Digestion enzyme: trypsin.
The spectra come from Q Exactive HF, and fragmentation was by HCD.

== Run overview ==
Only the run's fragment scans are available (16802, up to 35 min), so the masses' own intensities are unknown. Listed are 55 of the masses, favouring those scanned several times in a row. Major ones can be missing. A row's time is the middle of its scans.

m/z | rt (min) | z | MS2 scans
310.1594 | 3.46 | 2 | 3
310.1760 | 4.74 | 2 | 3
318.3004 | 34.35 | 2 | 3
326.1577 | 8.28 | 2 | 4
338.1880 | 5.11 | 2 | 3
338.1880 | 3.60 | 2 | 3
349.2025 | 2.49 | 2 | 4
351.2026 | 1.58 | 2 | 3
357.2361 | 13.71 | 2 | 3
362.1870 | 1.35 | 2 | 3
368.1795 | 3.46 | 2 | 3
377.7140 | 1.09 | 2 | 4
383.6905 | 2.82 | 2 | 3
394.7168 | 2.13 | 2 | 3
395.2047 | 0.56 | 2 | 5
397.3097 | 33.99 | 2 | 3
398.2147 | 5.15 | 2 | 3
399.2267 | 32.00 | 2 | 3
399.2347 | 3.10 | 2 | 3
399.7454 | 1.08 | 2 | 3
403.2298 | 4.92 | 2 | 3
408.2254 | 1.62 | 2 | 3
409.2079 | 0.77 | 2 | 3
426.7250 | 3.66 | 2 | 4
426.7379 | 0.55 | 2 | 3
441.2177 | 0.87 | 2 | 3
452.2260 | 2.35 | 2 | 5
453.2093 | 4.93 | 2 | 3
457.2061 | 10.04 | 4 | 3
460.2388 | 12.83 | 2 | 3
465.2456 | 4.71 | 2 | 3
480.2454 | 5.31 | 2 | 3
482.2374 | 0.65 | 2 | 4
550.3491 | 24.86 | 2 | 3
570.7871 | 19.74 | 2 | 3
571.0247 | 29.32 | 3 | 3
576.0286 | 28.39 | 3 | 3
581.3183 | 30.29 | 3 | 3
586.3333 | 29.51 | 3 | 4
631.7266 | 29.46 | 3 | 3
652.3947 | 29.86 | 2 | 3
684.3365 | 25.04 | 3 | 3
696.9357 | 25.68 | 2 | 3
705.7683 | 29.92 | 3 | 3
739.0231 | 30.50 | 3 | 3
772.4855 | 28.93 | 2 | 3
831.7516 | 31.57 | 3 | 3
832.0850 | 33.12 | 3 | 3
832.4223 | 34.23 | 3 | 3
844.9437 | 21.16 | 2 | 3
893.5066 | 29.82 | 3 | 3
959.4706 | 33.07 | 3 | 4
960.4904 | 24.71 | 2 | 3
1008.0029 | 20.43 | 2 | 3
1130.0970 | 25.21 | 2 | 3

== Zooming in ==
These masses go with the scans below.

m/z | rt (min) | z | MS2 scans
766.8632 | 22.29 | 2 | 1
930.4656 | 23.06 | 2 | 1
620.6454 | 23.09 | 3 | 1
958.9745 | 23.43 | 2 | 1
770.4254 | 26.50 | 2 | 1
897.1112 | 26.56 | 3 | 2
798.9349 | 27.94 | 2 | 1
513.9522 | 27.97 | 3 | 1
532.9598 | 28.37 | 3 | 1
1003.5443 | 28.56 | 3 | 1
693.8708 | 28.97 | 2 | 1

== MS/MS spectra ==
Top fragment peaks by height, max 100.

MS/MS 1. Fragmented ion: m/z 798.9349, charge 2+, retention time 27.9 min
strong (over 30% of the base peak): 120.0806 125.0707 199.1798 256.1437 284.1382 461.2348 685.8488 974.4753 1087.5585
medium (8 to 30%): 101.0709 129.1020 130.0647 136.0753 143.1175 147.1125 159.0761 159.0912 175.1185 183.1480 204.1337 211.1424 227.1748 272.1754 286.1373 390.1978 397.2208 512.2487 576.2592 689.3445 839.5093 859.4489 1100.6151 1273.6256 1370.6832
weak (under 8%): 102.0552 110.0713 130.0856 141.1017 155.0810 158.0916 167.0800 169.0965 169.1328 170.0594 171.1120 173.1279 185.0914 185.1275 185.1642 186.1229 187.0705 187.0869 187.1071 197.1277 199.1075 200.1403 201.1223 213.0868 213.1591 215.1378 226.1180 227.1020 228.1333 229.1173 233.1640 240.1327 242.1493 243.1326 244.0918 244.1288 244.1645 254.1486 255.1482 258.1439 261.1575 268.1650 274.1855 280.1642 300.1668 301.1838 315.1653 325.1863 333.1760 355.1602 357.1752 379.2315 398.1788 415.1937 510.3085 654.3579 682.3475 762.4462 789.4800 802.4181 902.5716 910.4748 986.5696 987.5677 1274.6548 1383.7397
Likeliest peptide: LLPWLDGLLDAGE[+57.0215]K
Confidence: moderate
Alternative assignments: LLPWLDGLLDAGEK[+57.0215] (very weak)
The doubt is over which residue is modified.
Peak identities (best match):
mz,ion
147.1125,y(1) +K
333.1760,y(2) +E[+57.0215]
390.1978,y(3) +G
461.2348,y(4) +A
576.2592,y(5) +D
689.3445,y(6) +L
859.4489,y(8) +GL
974.4753,y(9) +D
1087.5585,y(10) +L
1370.6832,y(12) +PW
685.8488,y(12)++
227.1748,b(2) +LL
510.3085,b(4) +PW
129.1020,y(1)-H2O
130.0856,y(1)-NH3
315.1653,y(2)-H2O
199.1798,a(2)
244.0918,int DAG
286.1373,int LDG
357.1752,int LDAG
397.2208,int LPW
415.1937,int WLD
512.2487,int PWLD
159.0912,immonium W

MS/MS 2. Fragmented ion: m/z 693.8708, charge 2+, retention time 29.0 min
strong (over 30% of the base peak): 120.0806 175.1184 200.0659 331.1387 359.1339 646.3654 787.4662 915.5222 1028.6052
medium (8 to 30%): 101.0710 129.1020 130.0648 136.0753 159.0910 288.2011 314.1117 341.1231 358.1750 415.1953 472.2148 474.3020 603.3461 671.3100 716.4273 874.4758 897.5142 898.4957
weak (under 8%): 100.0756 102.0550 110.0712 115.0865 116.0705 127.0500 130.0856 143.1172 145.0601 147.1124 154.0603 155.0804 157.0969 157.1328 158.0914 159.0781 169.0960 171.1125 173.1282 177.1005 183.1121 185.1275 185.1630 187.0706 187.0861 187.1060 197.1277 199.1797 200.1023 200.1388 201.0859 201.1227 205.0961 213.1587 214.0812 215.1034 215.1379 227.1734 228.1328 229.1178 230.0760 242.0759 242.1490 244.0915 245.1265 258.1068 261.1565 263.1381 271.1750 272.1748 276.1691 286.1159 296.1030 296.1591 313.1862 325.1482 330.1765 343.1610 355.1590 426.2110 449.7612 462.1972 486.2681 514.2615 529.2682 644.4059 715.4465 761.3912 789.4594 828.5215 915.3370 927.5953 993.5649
Likeliest peptide: [+57.0215]-DWLQAIESVIR
Confidence: weak
Alternative assignments: D[+57.0215]WLQAIESVIR (very weak)
The doubt is over which residue is modified.
Peak identities (best match):
mz,ion
175.1184,y(1) +R
288.2011,y(2) +I
474.3020,y(4) +SV
603.3461,y(5) +E
716.4273,y(6) +I
787.4662,y(7) +A
915.5222,y(8) +Q
1028.6052,y(9) +L
359.1339,b(2) +[+57.0215]-DW
472.2148,b(3) +L
671.3100,b(5) +QA
158.0914,y(1)-NH3
271.1750,y(2)-NH3
897.5142,y(8)-H2O
898.4957,y(8)-NH3
341.1231,b(2)-H2O
145.0601,a(1)
331.1387,a(2)
157.1328,int AI-CO
169.0960,int SV-H2O
185.1275,int AI
185.1630,int VI-CO
187.1060,int SV
200.1023,int QA
213.1587,int VI
242.1490,int LQ
313.1862,int LQA
101.0710,immonium Q
102.0550,immonium E
159.0910,immonium W

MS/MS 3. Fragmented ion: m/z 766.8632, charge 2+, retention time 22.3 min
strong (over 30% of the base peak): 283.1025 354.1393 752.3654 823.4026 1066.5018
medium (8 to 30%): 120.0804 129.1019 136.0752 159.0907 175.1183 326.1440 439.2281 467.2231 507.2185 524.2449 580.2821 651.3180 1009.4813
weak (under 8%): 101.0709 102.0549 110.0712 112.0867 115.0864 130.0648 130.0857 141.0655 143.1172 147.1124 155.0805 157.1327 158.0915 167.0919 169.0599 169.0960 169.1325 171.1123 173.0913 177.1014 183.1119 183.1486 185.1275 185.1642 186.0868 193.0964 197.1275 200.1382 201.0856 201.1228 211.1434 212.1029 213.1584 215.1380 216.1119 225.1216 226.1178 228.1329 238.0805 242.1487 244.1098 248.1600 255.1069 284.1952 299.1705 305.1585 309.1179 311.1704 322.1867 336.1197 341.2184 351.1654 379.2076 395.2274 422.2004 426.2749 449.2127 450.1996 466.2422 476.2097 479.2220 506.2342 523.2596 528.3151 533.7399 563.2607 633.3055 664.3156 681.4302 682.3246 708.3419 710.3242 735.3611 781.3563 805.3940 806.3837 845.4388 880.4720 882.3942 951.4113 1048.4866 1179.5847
Likeliest peptide: [-17.0265]-QGNALGWATAGGSGFR
Confidence: very strong
Peak identities:
mz,ion
175.1183,y(1) +R
322.1867,y(2) +F
379.2076,y(3) +G
466.2422,y(4) +S
523.2596,y(5) +G
580.2821,y(6) +G
651.3180,y(7) +A
752.3654,y(8) +T
823.4026,y(9) +A
1009.4813,y(10) +W
1066.5018,y(11) +G
1179.5847,y(12) +L
169.0599,b(2) +[-17.0265]-QG
283.1025,b(3) +N
354.1393,b(4) +A
467.2231,b(5) +L
524.2449,b(6) +G
710.3242,b(7) +W
781.3563,b(8) +A
158.0915,y(1)-NH3
305.1585,y(2)-NH3
563.2607,y(6)-NH3
633.3055,y(7)-H2O
805.3940,y(9)-H2O
806.3837,y(9)-NH3
1048.4866,y(11)-H2O
449.2127,b(5)-H2O
450.1996,b(5)-NH3
506.2342,b(6)-H2O
507.2185,b(6)-NH3
141.0655,a(2)
255.1069,a(3)
326.1440,a(4)
439.2281,a(5)
682.3246,a(7)
143.1172,int LG-CO
155.0805,int AT-H2O
157.1327,int AL-CO
171.1123,int LG
173.0913,int AT
185.1275,int AL
186.0868,int NA
242.1487,int ALG
299.1705,int NAL
101.0709,immonium Q
112.0867,immonium R-NH3
120.0804,immonium F
159.0907,immonium W

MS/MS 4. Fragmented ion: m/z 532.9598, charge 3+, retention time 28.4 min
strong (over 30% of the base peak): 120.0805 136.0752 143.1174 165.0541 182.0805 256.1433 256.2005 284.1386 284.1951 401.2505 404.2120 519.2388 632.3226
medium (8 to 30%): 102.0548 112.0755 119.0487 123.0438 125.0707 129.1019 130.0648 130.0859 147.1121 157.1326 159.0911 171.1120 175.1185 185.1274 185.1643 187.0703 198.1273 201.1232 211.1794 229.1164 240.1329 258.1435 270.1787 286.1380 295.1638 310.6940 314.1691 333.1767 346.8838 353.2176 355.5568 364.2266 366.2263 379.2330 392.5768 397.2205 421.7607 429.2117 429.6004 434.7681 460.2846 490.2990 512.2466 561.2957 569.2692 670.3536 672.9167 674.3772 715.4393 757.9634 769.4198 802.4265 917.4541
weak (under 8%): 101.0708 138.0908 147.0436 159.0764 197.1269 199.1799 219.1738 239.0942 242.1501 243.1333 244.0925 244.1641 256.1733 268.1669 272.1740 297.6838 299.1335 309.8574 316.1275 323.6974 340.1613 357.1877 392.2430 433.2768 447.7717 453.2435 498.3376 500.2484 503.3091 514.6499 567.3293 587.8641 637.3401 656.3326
Likeliest peptide: [+57.0215]-LLPWLDGLLDAGEK
Confidence: strong
Peak identities:
mz,ion
147.1121,y(1) +K
333.1767,y(3) +GE
404.2120,y(4) +A
519.2388,y(5) +D
632.3226,y(6) +L
802.4265,y(8) +GL
917.4541,y(9) +D
171.1120,b(1) +[+57.0215]-L
284.1951,b(2) +L
567.3293,b(4) +PW
129.1019,y(1)-H2O
130.0859,y(1)-NH3
258.1435,y(2)-H2O
143.1174,a(1)
256.2005,a(2)
244.0925,int DAG
286.1380,int LDG
397.2205,int LPW
512.2466,int PWLD
569.2692,int PWLDG
102.0548,immonium E
159.0911,immonium W

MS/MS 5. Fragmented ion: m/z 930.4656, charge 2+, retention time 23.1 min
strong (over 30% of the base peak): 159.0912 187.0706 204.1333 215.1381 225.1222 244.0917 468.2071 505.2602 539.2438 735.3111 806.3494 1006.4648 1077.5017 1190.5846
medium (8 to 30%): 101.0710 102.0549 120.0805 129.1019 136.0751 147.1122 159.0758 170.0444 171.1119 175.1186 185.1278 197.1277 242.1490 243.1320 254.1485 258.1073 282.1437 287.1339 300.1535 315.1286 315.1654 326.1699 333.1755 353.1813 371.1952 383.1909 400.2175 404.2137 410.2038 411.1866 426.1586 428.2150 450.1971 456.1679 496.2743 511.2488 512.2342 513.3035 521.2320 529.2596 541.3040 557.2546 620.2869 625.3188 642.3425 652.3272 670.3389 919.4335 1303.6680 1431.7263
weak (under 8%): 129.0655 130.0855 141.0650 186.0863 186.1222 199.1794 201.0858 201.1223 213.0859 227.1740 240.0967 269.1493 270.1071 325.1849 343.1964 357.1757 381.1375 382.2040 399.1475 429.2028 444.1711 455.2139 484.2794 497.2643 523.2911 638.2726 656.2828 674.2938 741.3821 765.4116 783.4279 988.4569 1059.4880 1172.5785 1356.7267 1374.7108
Likeliest peptide: ELGEGALLASLADDTAEGK
Confidence: very strong
Peak identities:
mz,ion
147.1122,y(1) +K
204.1333,y(2) +G
333.1755,y(3) +E
404.2137,y(4) +A
505.2602,y(5) +T
620.2869,y(6) +D
735.3111,y(7) +D
806.3494,y(8) +A
919.4335,y(9) +L
1006.4648,y(10) +S
1077.5017,y(11) +A
1190.5846,y(12) +L
1303.6680,y(13) +L
1374.7108,y(14) +A
1431.7263,y(15) +G
243.1320,b(2) +EL
300.1535,b(3) +G
557.2546,b(6) +EGA
670.3389,b(7) +L
783.4279,b(8) +L
129.1019,y(1)-H2O
130.0855,y(1)-NH3
186.1222,y(2)-H2O
315.1654,y(3)-H2O
988.4569,y(10)-H2O
1059.4880,y(11)-H2O
1172.5785,y(12)-H2O
225.1222,b(2)-H2O
282.1437,b(3)-H2O
411.1866,b(4)-H2O
468.2071,b(5)-H2O
539.2438,b(6)-H2O
652.3272,b(7)-H2O
765.4116,b(8)-H2O
102.0549,a(1)
215.1381,a(2)
529.2596,a(6)
642.3425,a(7)
101.0710,int GA-CO
129.0655,int GA
141.0650,int AS-H2O
159.0758,int AS
171.1119,int LG
185.1278,int AL
187.0706,int GE
199.1794,int LL-CO
201.0858,int AE
201.1223,int SL
227.1740,int LL
240.0967,int EGA-H2O
242.1490,int GAL
244.0917,int GEG
258.1073,int EGA
315.1286,int GEGA
343.1964,int ASLA
357.1757,int LGEG

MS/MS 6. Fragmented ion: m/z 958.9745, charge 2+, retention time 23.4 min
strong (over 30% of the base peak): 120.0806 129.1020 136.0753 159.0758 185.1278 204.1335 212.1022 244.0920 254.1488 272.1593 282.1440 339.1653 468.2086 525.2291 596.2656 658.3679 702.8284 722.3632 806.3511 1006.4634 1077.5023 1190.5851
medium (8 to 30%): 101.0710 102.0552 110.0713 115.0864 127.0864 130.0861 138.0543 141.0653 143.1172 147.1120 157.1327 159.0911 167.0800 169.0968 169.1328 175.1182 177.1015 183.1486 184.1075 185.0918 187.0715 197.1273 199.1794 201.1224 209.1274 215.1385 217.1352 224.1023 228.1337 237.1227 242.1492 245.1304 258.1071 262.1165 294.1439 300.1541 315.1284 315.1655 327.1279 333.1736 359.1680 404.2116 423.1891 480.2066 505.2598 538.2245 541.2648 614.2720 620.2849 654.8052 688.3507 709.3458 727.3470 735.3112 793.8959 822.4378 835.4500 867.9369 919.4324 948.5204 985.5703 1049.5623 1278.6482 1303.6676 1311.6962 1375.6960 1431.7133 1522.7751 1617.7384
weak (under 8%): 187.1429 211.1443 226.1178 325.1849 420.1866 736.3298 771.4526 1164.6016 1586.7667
Compared with scan 5, this peptide measures about 57.02 Da heavier. Shared peaks include that scan's y(7), y(8), y(9), y(10), y(11), y(12), y(13) and y(15). Moved by the same mass: scan 5's b(2) to 300.1541, b(6) to 614.2720.
Likeliest peptide: E[+57.0215]LGEGALLASLADDTAEGK
Confidence: moderate
Peak identities:
mz,ion
147.1120,y(1) +K
204.1335,y(2) +G
333.1736,y(3) +E
404.2116,y(4) +A
505.2598,y(5) +T
620.2849,y(6) +D
735.3112,y(7) +D
806.3511,y(8) +A
919.4324,y(9) +L
1006.4634,y(10) +S
1077.5023,y(11) +A
1190.5851,y(12) +L
1303.6676,y(13) +L
1431.7133,y(15) +GA
300.1541,b(2) +E[+57.0215]L
614.2720,b(6)
129.1020,y(1)-H2O
130.0861,y(1)-NH3
315.1655,y(3)-H2O
282.1440,b(2)-H2O
339.1653,b(3)-H2O
468.2086,b(4)-H2O
525.2291,b(5)-H2O
596.2656,b(6)-H2O
709.3458,b(7)-H2O
822.4378,b(8)-H2O
159.0758,a(1)
272.1593,a(2)
157.1327,int AL-CO
185.1278,int AL
187.0715,int GE
201.1224,int SL
242.1492,int GAL
244.0920,int GEG
258.1071,int EGA
315.1284,int GEGA
102.0552,immonium E

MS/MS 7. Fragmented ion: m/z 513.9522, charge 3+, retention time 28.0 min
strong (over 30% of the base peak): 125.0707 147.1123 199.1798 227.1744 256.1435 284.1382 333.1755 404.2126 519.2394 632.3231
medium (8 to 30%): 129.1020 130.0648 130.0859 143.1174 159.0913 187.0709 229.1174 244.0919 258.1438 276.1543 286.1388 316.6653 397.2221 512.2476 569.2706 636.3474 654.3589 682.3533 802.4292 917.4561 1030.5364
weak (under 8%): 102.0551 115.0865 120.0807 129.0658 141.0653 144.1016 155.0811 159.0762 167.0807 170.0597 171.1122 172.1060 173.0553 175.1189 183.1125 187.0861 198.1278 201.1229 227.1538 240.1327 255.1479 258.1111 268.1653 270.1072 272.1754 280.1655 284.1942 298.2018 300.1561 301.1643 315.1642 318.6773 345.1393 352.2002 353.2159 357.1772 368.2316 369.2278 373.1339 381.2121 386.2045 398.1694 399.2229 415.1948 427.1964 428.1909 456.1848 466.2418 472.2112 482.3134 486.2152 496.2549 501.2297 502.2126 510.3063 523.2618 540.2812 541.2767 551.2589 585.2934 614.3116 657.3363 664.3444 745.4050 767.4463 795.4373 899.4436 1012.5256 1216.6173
Against scan 4, this peptide measures about 57.02 Da lighter. The peaks in common include that scan's y(1), y(3), y(4), y(5), y(6), y(8) and y(9). Shifted by that mass: that scan's b(2) to 227.1744, b(4) to 510.3063.
Likeliest peptide: LLPWLDGLLDAGEK
Confidence: very strong
Peak identities:
mz,ion
147.1123,y(1) +K
276.1543,y(2) +E
333.1755,y(3) +G
404.2126,y(4) +A
519.2394,y(5) +D
632.3231,y(6) +L
316.6653,y(6)++
745.4050,y(7) +L
802.4292,y(8) +G
917.4561,y(9) +D
1030.5364,y(10) +L
1216.6173,y(11) +W
657.3363,y(12)++ +P
227.1744,b(2) +LL
510.3063,b(4) +PW
795.4373,b(7) +LDG
129.1020,y(1)-H2O
130.0859,y(1)-NH3
258.1438,y(2)-H2O
315.1642,y(3)-H2O
386.2045,y(4)-H2O
501.2297,y(5)-H2O
502.2126,y(5)-NH3
614.3116,y(6)-H2O
899.4436,y(9)-H2O
1012.5256,y(10)-H2O
199.1798,a(2)
482.3134,a(4)
767.4463,a(7)
129.0658,int AG
143.1174,int GL-CO
159.0762,int DA-CO
171.1122,int GL
173.0553,int DG
187.0709,int DA
201.1229,int LD-CO
229.1174,int LD
244.0919,int DAG
256.1435,int PW-CO
284.1382,int PW
284.1942,int GLL
286.1388,int LDG
300.1561,int LDA
357.1772,int LDAG
373.1339,int DAGE
397.2221,int LPW
399.2229,int LDGL
415.1948,int WLD
512.2476,int PWLD
569.2706,int PWLDG
682.3533,int PWLDGL
102.0551,immonium E
159.0913,immonium W

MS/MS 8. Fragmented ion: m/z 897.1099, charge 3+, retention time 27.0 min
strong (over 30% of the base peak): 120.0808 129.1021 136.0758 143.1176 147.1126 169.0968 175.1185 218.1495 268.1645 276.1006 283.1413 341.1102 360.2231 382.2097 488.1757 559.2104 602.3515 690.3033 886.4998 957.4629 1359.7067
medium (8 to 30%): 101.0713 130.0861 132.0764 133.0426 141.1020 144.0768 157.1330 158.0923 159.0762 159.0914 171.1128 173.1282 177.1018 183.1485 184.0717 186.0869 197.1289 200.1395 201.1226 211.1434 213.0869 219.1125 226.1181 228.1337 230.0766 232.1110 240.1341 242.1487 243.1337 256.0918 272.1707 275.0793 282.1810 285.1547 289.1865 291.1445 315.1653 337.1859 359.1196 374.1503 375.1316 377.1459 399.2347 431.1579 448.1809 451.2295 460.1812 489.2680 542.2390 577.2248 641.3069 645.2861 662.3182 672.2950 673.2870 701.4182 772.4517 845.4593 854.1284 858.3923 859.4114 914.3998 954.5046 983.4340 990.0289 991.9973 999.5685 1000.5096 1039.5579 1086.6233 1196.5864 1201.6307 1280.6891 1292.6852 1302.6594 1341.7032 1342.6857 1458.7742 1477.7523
Likeliest peptide: EN[+0.9840]NFALPAVNC[+57.0215]VGTDSINAVLEAAAK
Confidence: weak
Alternative assignments: ENN[+0.9840]FALPAVNC[+57.0215]VGTDSINAVLEAAAK (weak)
The doubt is over which residue is modified.
Peak identities (best match):
mz,ion
147.1126,y(1) +K
218.1495,y(2) +A
289.1865,y(3) +A
360.2231,y(4) +A
489.2680,y(5) +E
602.3515,y(6) +L
701.4182,y(7) +V
772.4517,y(8) +A
886.4998,y(9) +N
999.5685,y(10) +I
1086.6233,y(11) +S
1201.6307,y(12) +D
1359.7067,y(14) +GT
1458.7742,y(15) +V
1000.5096,y(20)++
359.1196,b(3) +EN[+0.9840]N
577.2248,b(5) +FA
690.3033,b(6) +L
858.3923,b(8) +PA
957.4629,b(9) +V
129.1021,y(1)-H2O
130.0861,y(1)-NH3
200.1395,y(2)-H2O
201.1226,y(2)-NH3
1341.7032,y(14)-H2O
1342.6857,y(14)-NH3
991.9973,y(20)-NH3++
341.1102,b(3)-H2O
488.1757,b(4)-H2O
559.2104,b(5)-H2O
672.2950,b(6)-H2O
673.2870,b(6)-NH3
141.1020,int PA-CO
143.1176,int AV-CO
158.0923,int NA-CO
159.0762,int GT
169.0968,int PA
171.1128,int AV
183.1485,int LP-CO
186.0869,int NA
211.1434,int LP
219.1125,int FA
228.1337,int IN
230.0766,int N[+0.9840]N
243.1337,int LE
268.1645,int PAV
275.0793,int NC[+57.0215]
282.1810,int ALP
285.1547,int AVN
315.1653,int SIN
374.1503,int VNC[+57.0215]
377.1459,int N[+0.9840]NF
382.2097,int PAVN
448.1809,int N[+0.9840]NFA
542.2390,int PAVNC[+57.0215]
641.3069,int PAVNC[+57.0215]V
120.0808,immonium F
133.0426,immonium C(cam)

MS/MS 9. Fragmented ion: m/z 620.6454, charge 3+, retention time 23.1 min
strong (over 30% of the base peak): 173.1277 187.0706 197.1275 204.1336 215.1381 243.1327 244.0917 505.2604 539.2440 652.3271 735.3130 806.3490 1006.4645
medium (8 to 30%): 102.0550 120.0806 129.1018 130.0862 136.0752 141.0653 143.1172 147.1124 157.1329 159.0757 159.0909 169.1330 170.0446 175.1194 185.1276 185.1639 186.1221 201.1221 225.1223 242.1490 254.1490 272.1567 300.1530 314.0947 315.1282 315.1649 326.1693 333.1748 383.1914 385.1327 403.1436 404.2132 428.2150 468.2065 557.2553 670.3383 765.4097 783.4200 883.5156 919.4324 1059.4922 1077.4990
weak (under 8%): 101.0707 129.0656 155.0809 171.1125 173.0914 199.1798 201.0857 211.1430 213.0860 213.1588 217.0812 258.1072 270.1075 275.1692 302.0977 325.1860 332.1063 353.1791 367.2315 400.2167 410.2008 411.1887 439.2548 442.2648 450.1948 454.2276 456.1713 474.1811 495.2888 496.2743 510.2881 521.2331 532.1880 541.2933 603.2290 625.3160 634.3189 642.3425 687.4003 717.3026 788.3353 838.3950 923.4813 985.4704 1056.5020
Same neutral mass as scan 5, at another charge and at about the same time. The peaks in common include that scan's y(3), y(4), y(5), y(7), y(8), y(9), y(10) and y(11).
Likeliest peptide: ELGEGALLASLADDTAEGK
Confidence: very strong
Peak identities:
mz,ion
147.1124,y(1) +K
204.1336,y(2) +G
333.1748,y(3) +E
404.2132,y(4) +A
505.2604,y(5) +T
735.3130,y(7) +DD
806.3490,y(8) +A
919.4324,y(9) +L
1006.4645,y(10) +S
1077.4990,y(11) +A
243.1327,b(2) +EL
300.1530,b(3) +G
557.2553,b(6) +EGA
670.3383,b(7) +L
783.4200,b(8) +L
129.1018,y(1)-H2O
130.0862,y(1)-NH3
186.1221,y(2)-H2O
315.1649,y(3)-H2O
717.3026,y(7)-H2O
788.3353,y(8)-H2O
1059.4922,y(11)-H2O
225.1223,b(2)-H2O
411.1887,b(4)-H2O
468.2065,b(5)-H2O
539.2440,b(6)-H2O
652.3271,b(7)-H2O
765.4097,b(8)-H2O
923.4813,b(10)-H2O
102.0550,a(1)
215.1381,a(2)
272.1567,a(3)
642.3425,a(7)
101.0707,int GA-CO
129.0656,int GA
141.0653,int AS-H2O
143.1172,int LG-CO
155.0809,int TA-H2O
157.1329,int AL-CO
159.0757,int AS
171.1125,int LG
173.0914,int TA
173.1277,int SL-CO
185.1276,int AL
187.0706,int GE
201.0857,int AE
201.1221,int SL
217.0812,int DT
242.1490,int GAL
244.0917,int GEG
258.1072,int EGA
302.0977,int ADD
314.0947,int DDT-H2O
315.1282,int GEGA
332.1063,int DDT
403.1436,int ADDT

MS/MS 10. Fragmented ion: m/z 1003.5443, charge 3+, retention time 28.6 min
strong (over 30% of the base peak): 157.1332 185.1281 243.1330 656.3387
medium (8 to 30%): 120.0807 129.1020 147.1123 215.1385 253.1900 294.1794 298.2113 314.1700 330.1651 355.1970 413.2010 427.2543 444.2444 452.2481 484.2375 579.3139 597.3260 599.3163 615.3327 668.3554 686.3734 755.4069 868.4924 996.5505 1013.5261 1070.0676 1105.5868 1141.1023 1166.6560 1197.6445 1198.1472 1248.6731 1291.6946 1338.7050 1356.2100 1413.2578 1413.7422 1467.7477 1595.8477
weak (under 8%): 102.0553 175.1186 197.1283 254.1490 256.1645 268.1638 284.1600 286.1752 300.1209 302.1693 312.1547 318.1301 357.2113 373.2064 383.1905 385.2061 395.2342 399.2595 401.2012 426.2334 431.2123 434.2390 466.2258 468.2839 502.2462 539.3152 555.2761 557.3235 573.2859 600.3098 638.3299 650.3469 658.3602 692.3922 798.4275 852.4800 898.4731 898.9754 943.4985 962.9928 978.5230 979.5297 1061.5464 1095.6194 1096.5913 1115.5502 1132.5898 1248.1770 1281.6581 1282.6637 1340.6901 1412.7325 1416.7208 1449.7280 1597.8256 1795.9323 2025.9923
Likeliest peptide: LALESTLAAITESLKEGDAVQLVGFGTFK
Confidence: very strong
Peak identities:
mz,ion
147.1123,y(1) +K
294.1794,y(2) +F
395.2342,y(3) +T
452.2481,y(4) +G
599.3163,y(5) +F
656.3387,y(6) +G
755.4069,y(7) +V
868.4924,y(8) +L
996.5505,y(9) +Q
1095.6194,y(10) +V
1166.6560,y(11) +A
1338.7050,y(13) +GD
1467.7477,y(14) +E
1595.8477,y(15) +K
798.4275,y(15)++
1795.9323,y(17) +SL
898.4731,y(17)++
962.9928,y(18)++ +E
1013.5261,y(19)++ +T
1070.0676,y(20)++ +I
1105.5868,y(21)++ +A
1141.1023,y(22)++ +A
1197.6445,y(23)++ +L
1248.1770,y(24)++ +T
1291.6946,y(25)++ +S
1356.2100,y(26)++ +E
1412.7325,y(27)++ +L
185.1281,b(2) +LA
298.2113,b(3) +L
427.2543,b(4) +E
615.3327,b(6) +ST
129.1020,y(1)-H2O
434.2390,y(4)-H2O
638.3299,y(6)-H2O
426.2334,y(8)-NH3++
979.5297,y(9)-NH3
1449.7280,y(14)-H2O
1061.5464,y(20)-NH3++
1096.5913,y(21)-H2O++
1132.5898,y(22)-NH3++
597.3260,b(6)-H2O
852.4800,b(9)-H2O
157.1332,a(2)
399.2595,a(4)
197.1283,int TL-H2O
215.1385,int TL
243.1330,int LE
256.1645,int LAA
268.1638,int TLA-H2O
284.1600,int STL-H2O
286.1752,int TLA
300.1209,int EST-H2O
302.1693,int STL
312.1547,int LES-H2O
314.1700,int ALE
318.1301,int EST
330.1651,int LES
357.2113,int TLAA
373.2064,int STLA
401.2012,int ALES
431.2123,int LEST
102.0553,immonium E
120.0807,immonium F
898.9754,y(17)++ M+1
1198.1472,y(23)++ M+1
1248.6731,y(24)++ M+1

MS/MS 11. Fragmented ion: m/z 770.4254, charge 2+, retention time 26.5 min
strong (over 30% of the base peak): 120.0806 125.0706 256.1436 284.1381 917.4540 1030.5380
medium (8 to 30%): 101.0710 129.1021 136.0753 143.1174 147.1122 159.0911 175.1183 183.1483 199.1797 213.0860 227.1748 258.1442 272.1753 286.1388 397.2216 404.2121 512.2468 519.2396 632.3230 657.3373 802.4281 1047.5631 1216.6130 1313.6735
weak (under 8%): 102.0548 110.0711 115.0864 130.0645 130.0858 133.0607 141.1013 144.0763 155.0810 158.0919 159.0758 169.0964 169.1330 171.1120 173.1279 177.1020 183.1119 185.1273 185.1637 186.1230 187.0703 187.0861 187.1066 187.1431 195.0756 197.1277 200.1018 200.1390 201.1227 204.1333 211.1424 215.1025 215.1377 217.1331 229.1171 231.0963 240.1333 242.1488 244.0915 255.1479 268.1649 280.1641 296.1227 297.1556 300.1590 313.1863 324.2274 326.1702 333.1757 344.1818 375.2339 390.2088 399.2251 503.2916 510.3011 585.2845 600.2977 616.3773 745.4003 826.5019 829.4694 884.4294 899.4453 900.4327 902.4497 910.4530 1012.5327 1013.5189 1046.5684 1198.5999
Same neutral mass as scan 7, at another charge. Recurring here: scan 7's y(5), y(6), y(7), y(8), y(9), y(10), y(11) and y(12)++.
Likeliest peptide: LLPWLDGLLDAGEK
Confidence: very strong
Peak identities:
mz,ion
147.1122,y(1) +K
333.1757,y(3) +GE
404.2121,y(4) +A
519.2396,y(5) +D
632.3230,y(6) +L
745.4003,y(7) +L
802.4281,y(8) +G
917.4540,y(9) +D
1030.5380,y(10) +L
1216.6130,y(11) +W
1313.6735,y(12) +P
657.3373,y(12)++
227.1748,b(2) +LL
324.2274,b(3) +P
510.3011,b(4) +W
129.1021,y(1)-H2O
130.0858,y(1)-NH3
258.1442,y(2)-H2O
899.4453,y(9)-H2O
900.4327,y(9)-NH3
1012.5327,y(10)-H2O
1013.5189,y(10)-NH3
1198.5999,y(11)-H2O
600.2977,y(11)-NH3++
199.1797,a(2)
244.0915,int DAG
286.1388,int LDG
397.2216,int LPW
399.2251,int LDGL
512.2468,int PWLD
102.0548,immonium E
159.0911,immonium W

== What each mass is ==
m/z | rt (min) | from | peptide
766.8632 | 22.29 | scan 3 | [-17.0265]-QGNALGWATAGGSGFR
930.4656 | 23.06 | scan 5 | ELGEGALLASLADDTAEGK
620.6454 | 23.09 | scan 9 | ELGEGALLASLADDTAEGK
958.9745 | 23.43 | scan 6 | E[+57.0215]LGEGALLASLADDTAEGK (uncertain)
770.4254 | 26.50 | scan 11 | LLPWLDGLLDAGEK
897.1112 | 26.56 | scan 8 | EN[+0.9840]NFALPAVNC[+57.0215]VGTDSINAVLEAAAK (site uncertain)
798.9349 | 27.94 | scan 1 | LLPWLDGLLDAGE[+57.0215]K (uncertain)
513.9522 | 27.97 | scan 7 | LLPWLDGLLDAGEK
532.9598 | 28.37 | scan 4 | [+57.0215]-LLPWLDGLLDAGEK
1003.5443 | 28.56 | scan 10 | LALESTLAAITESLKEGDAVQLVGFGTFK
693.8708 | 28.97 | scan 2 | [+57.0215]-DWLQAIESVIR (uncertain)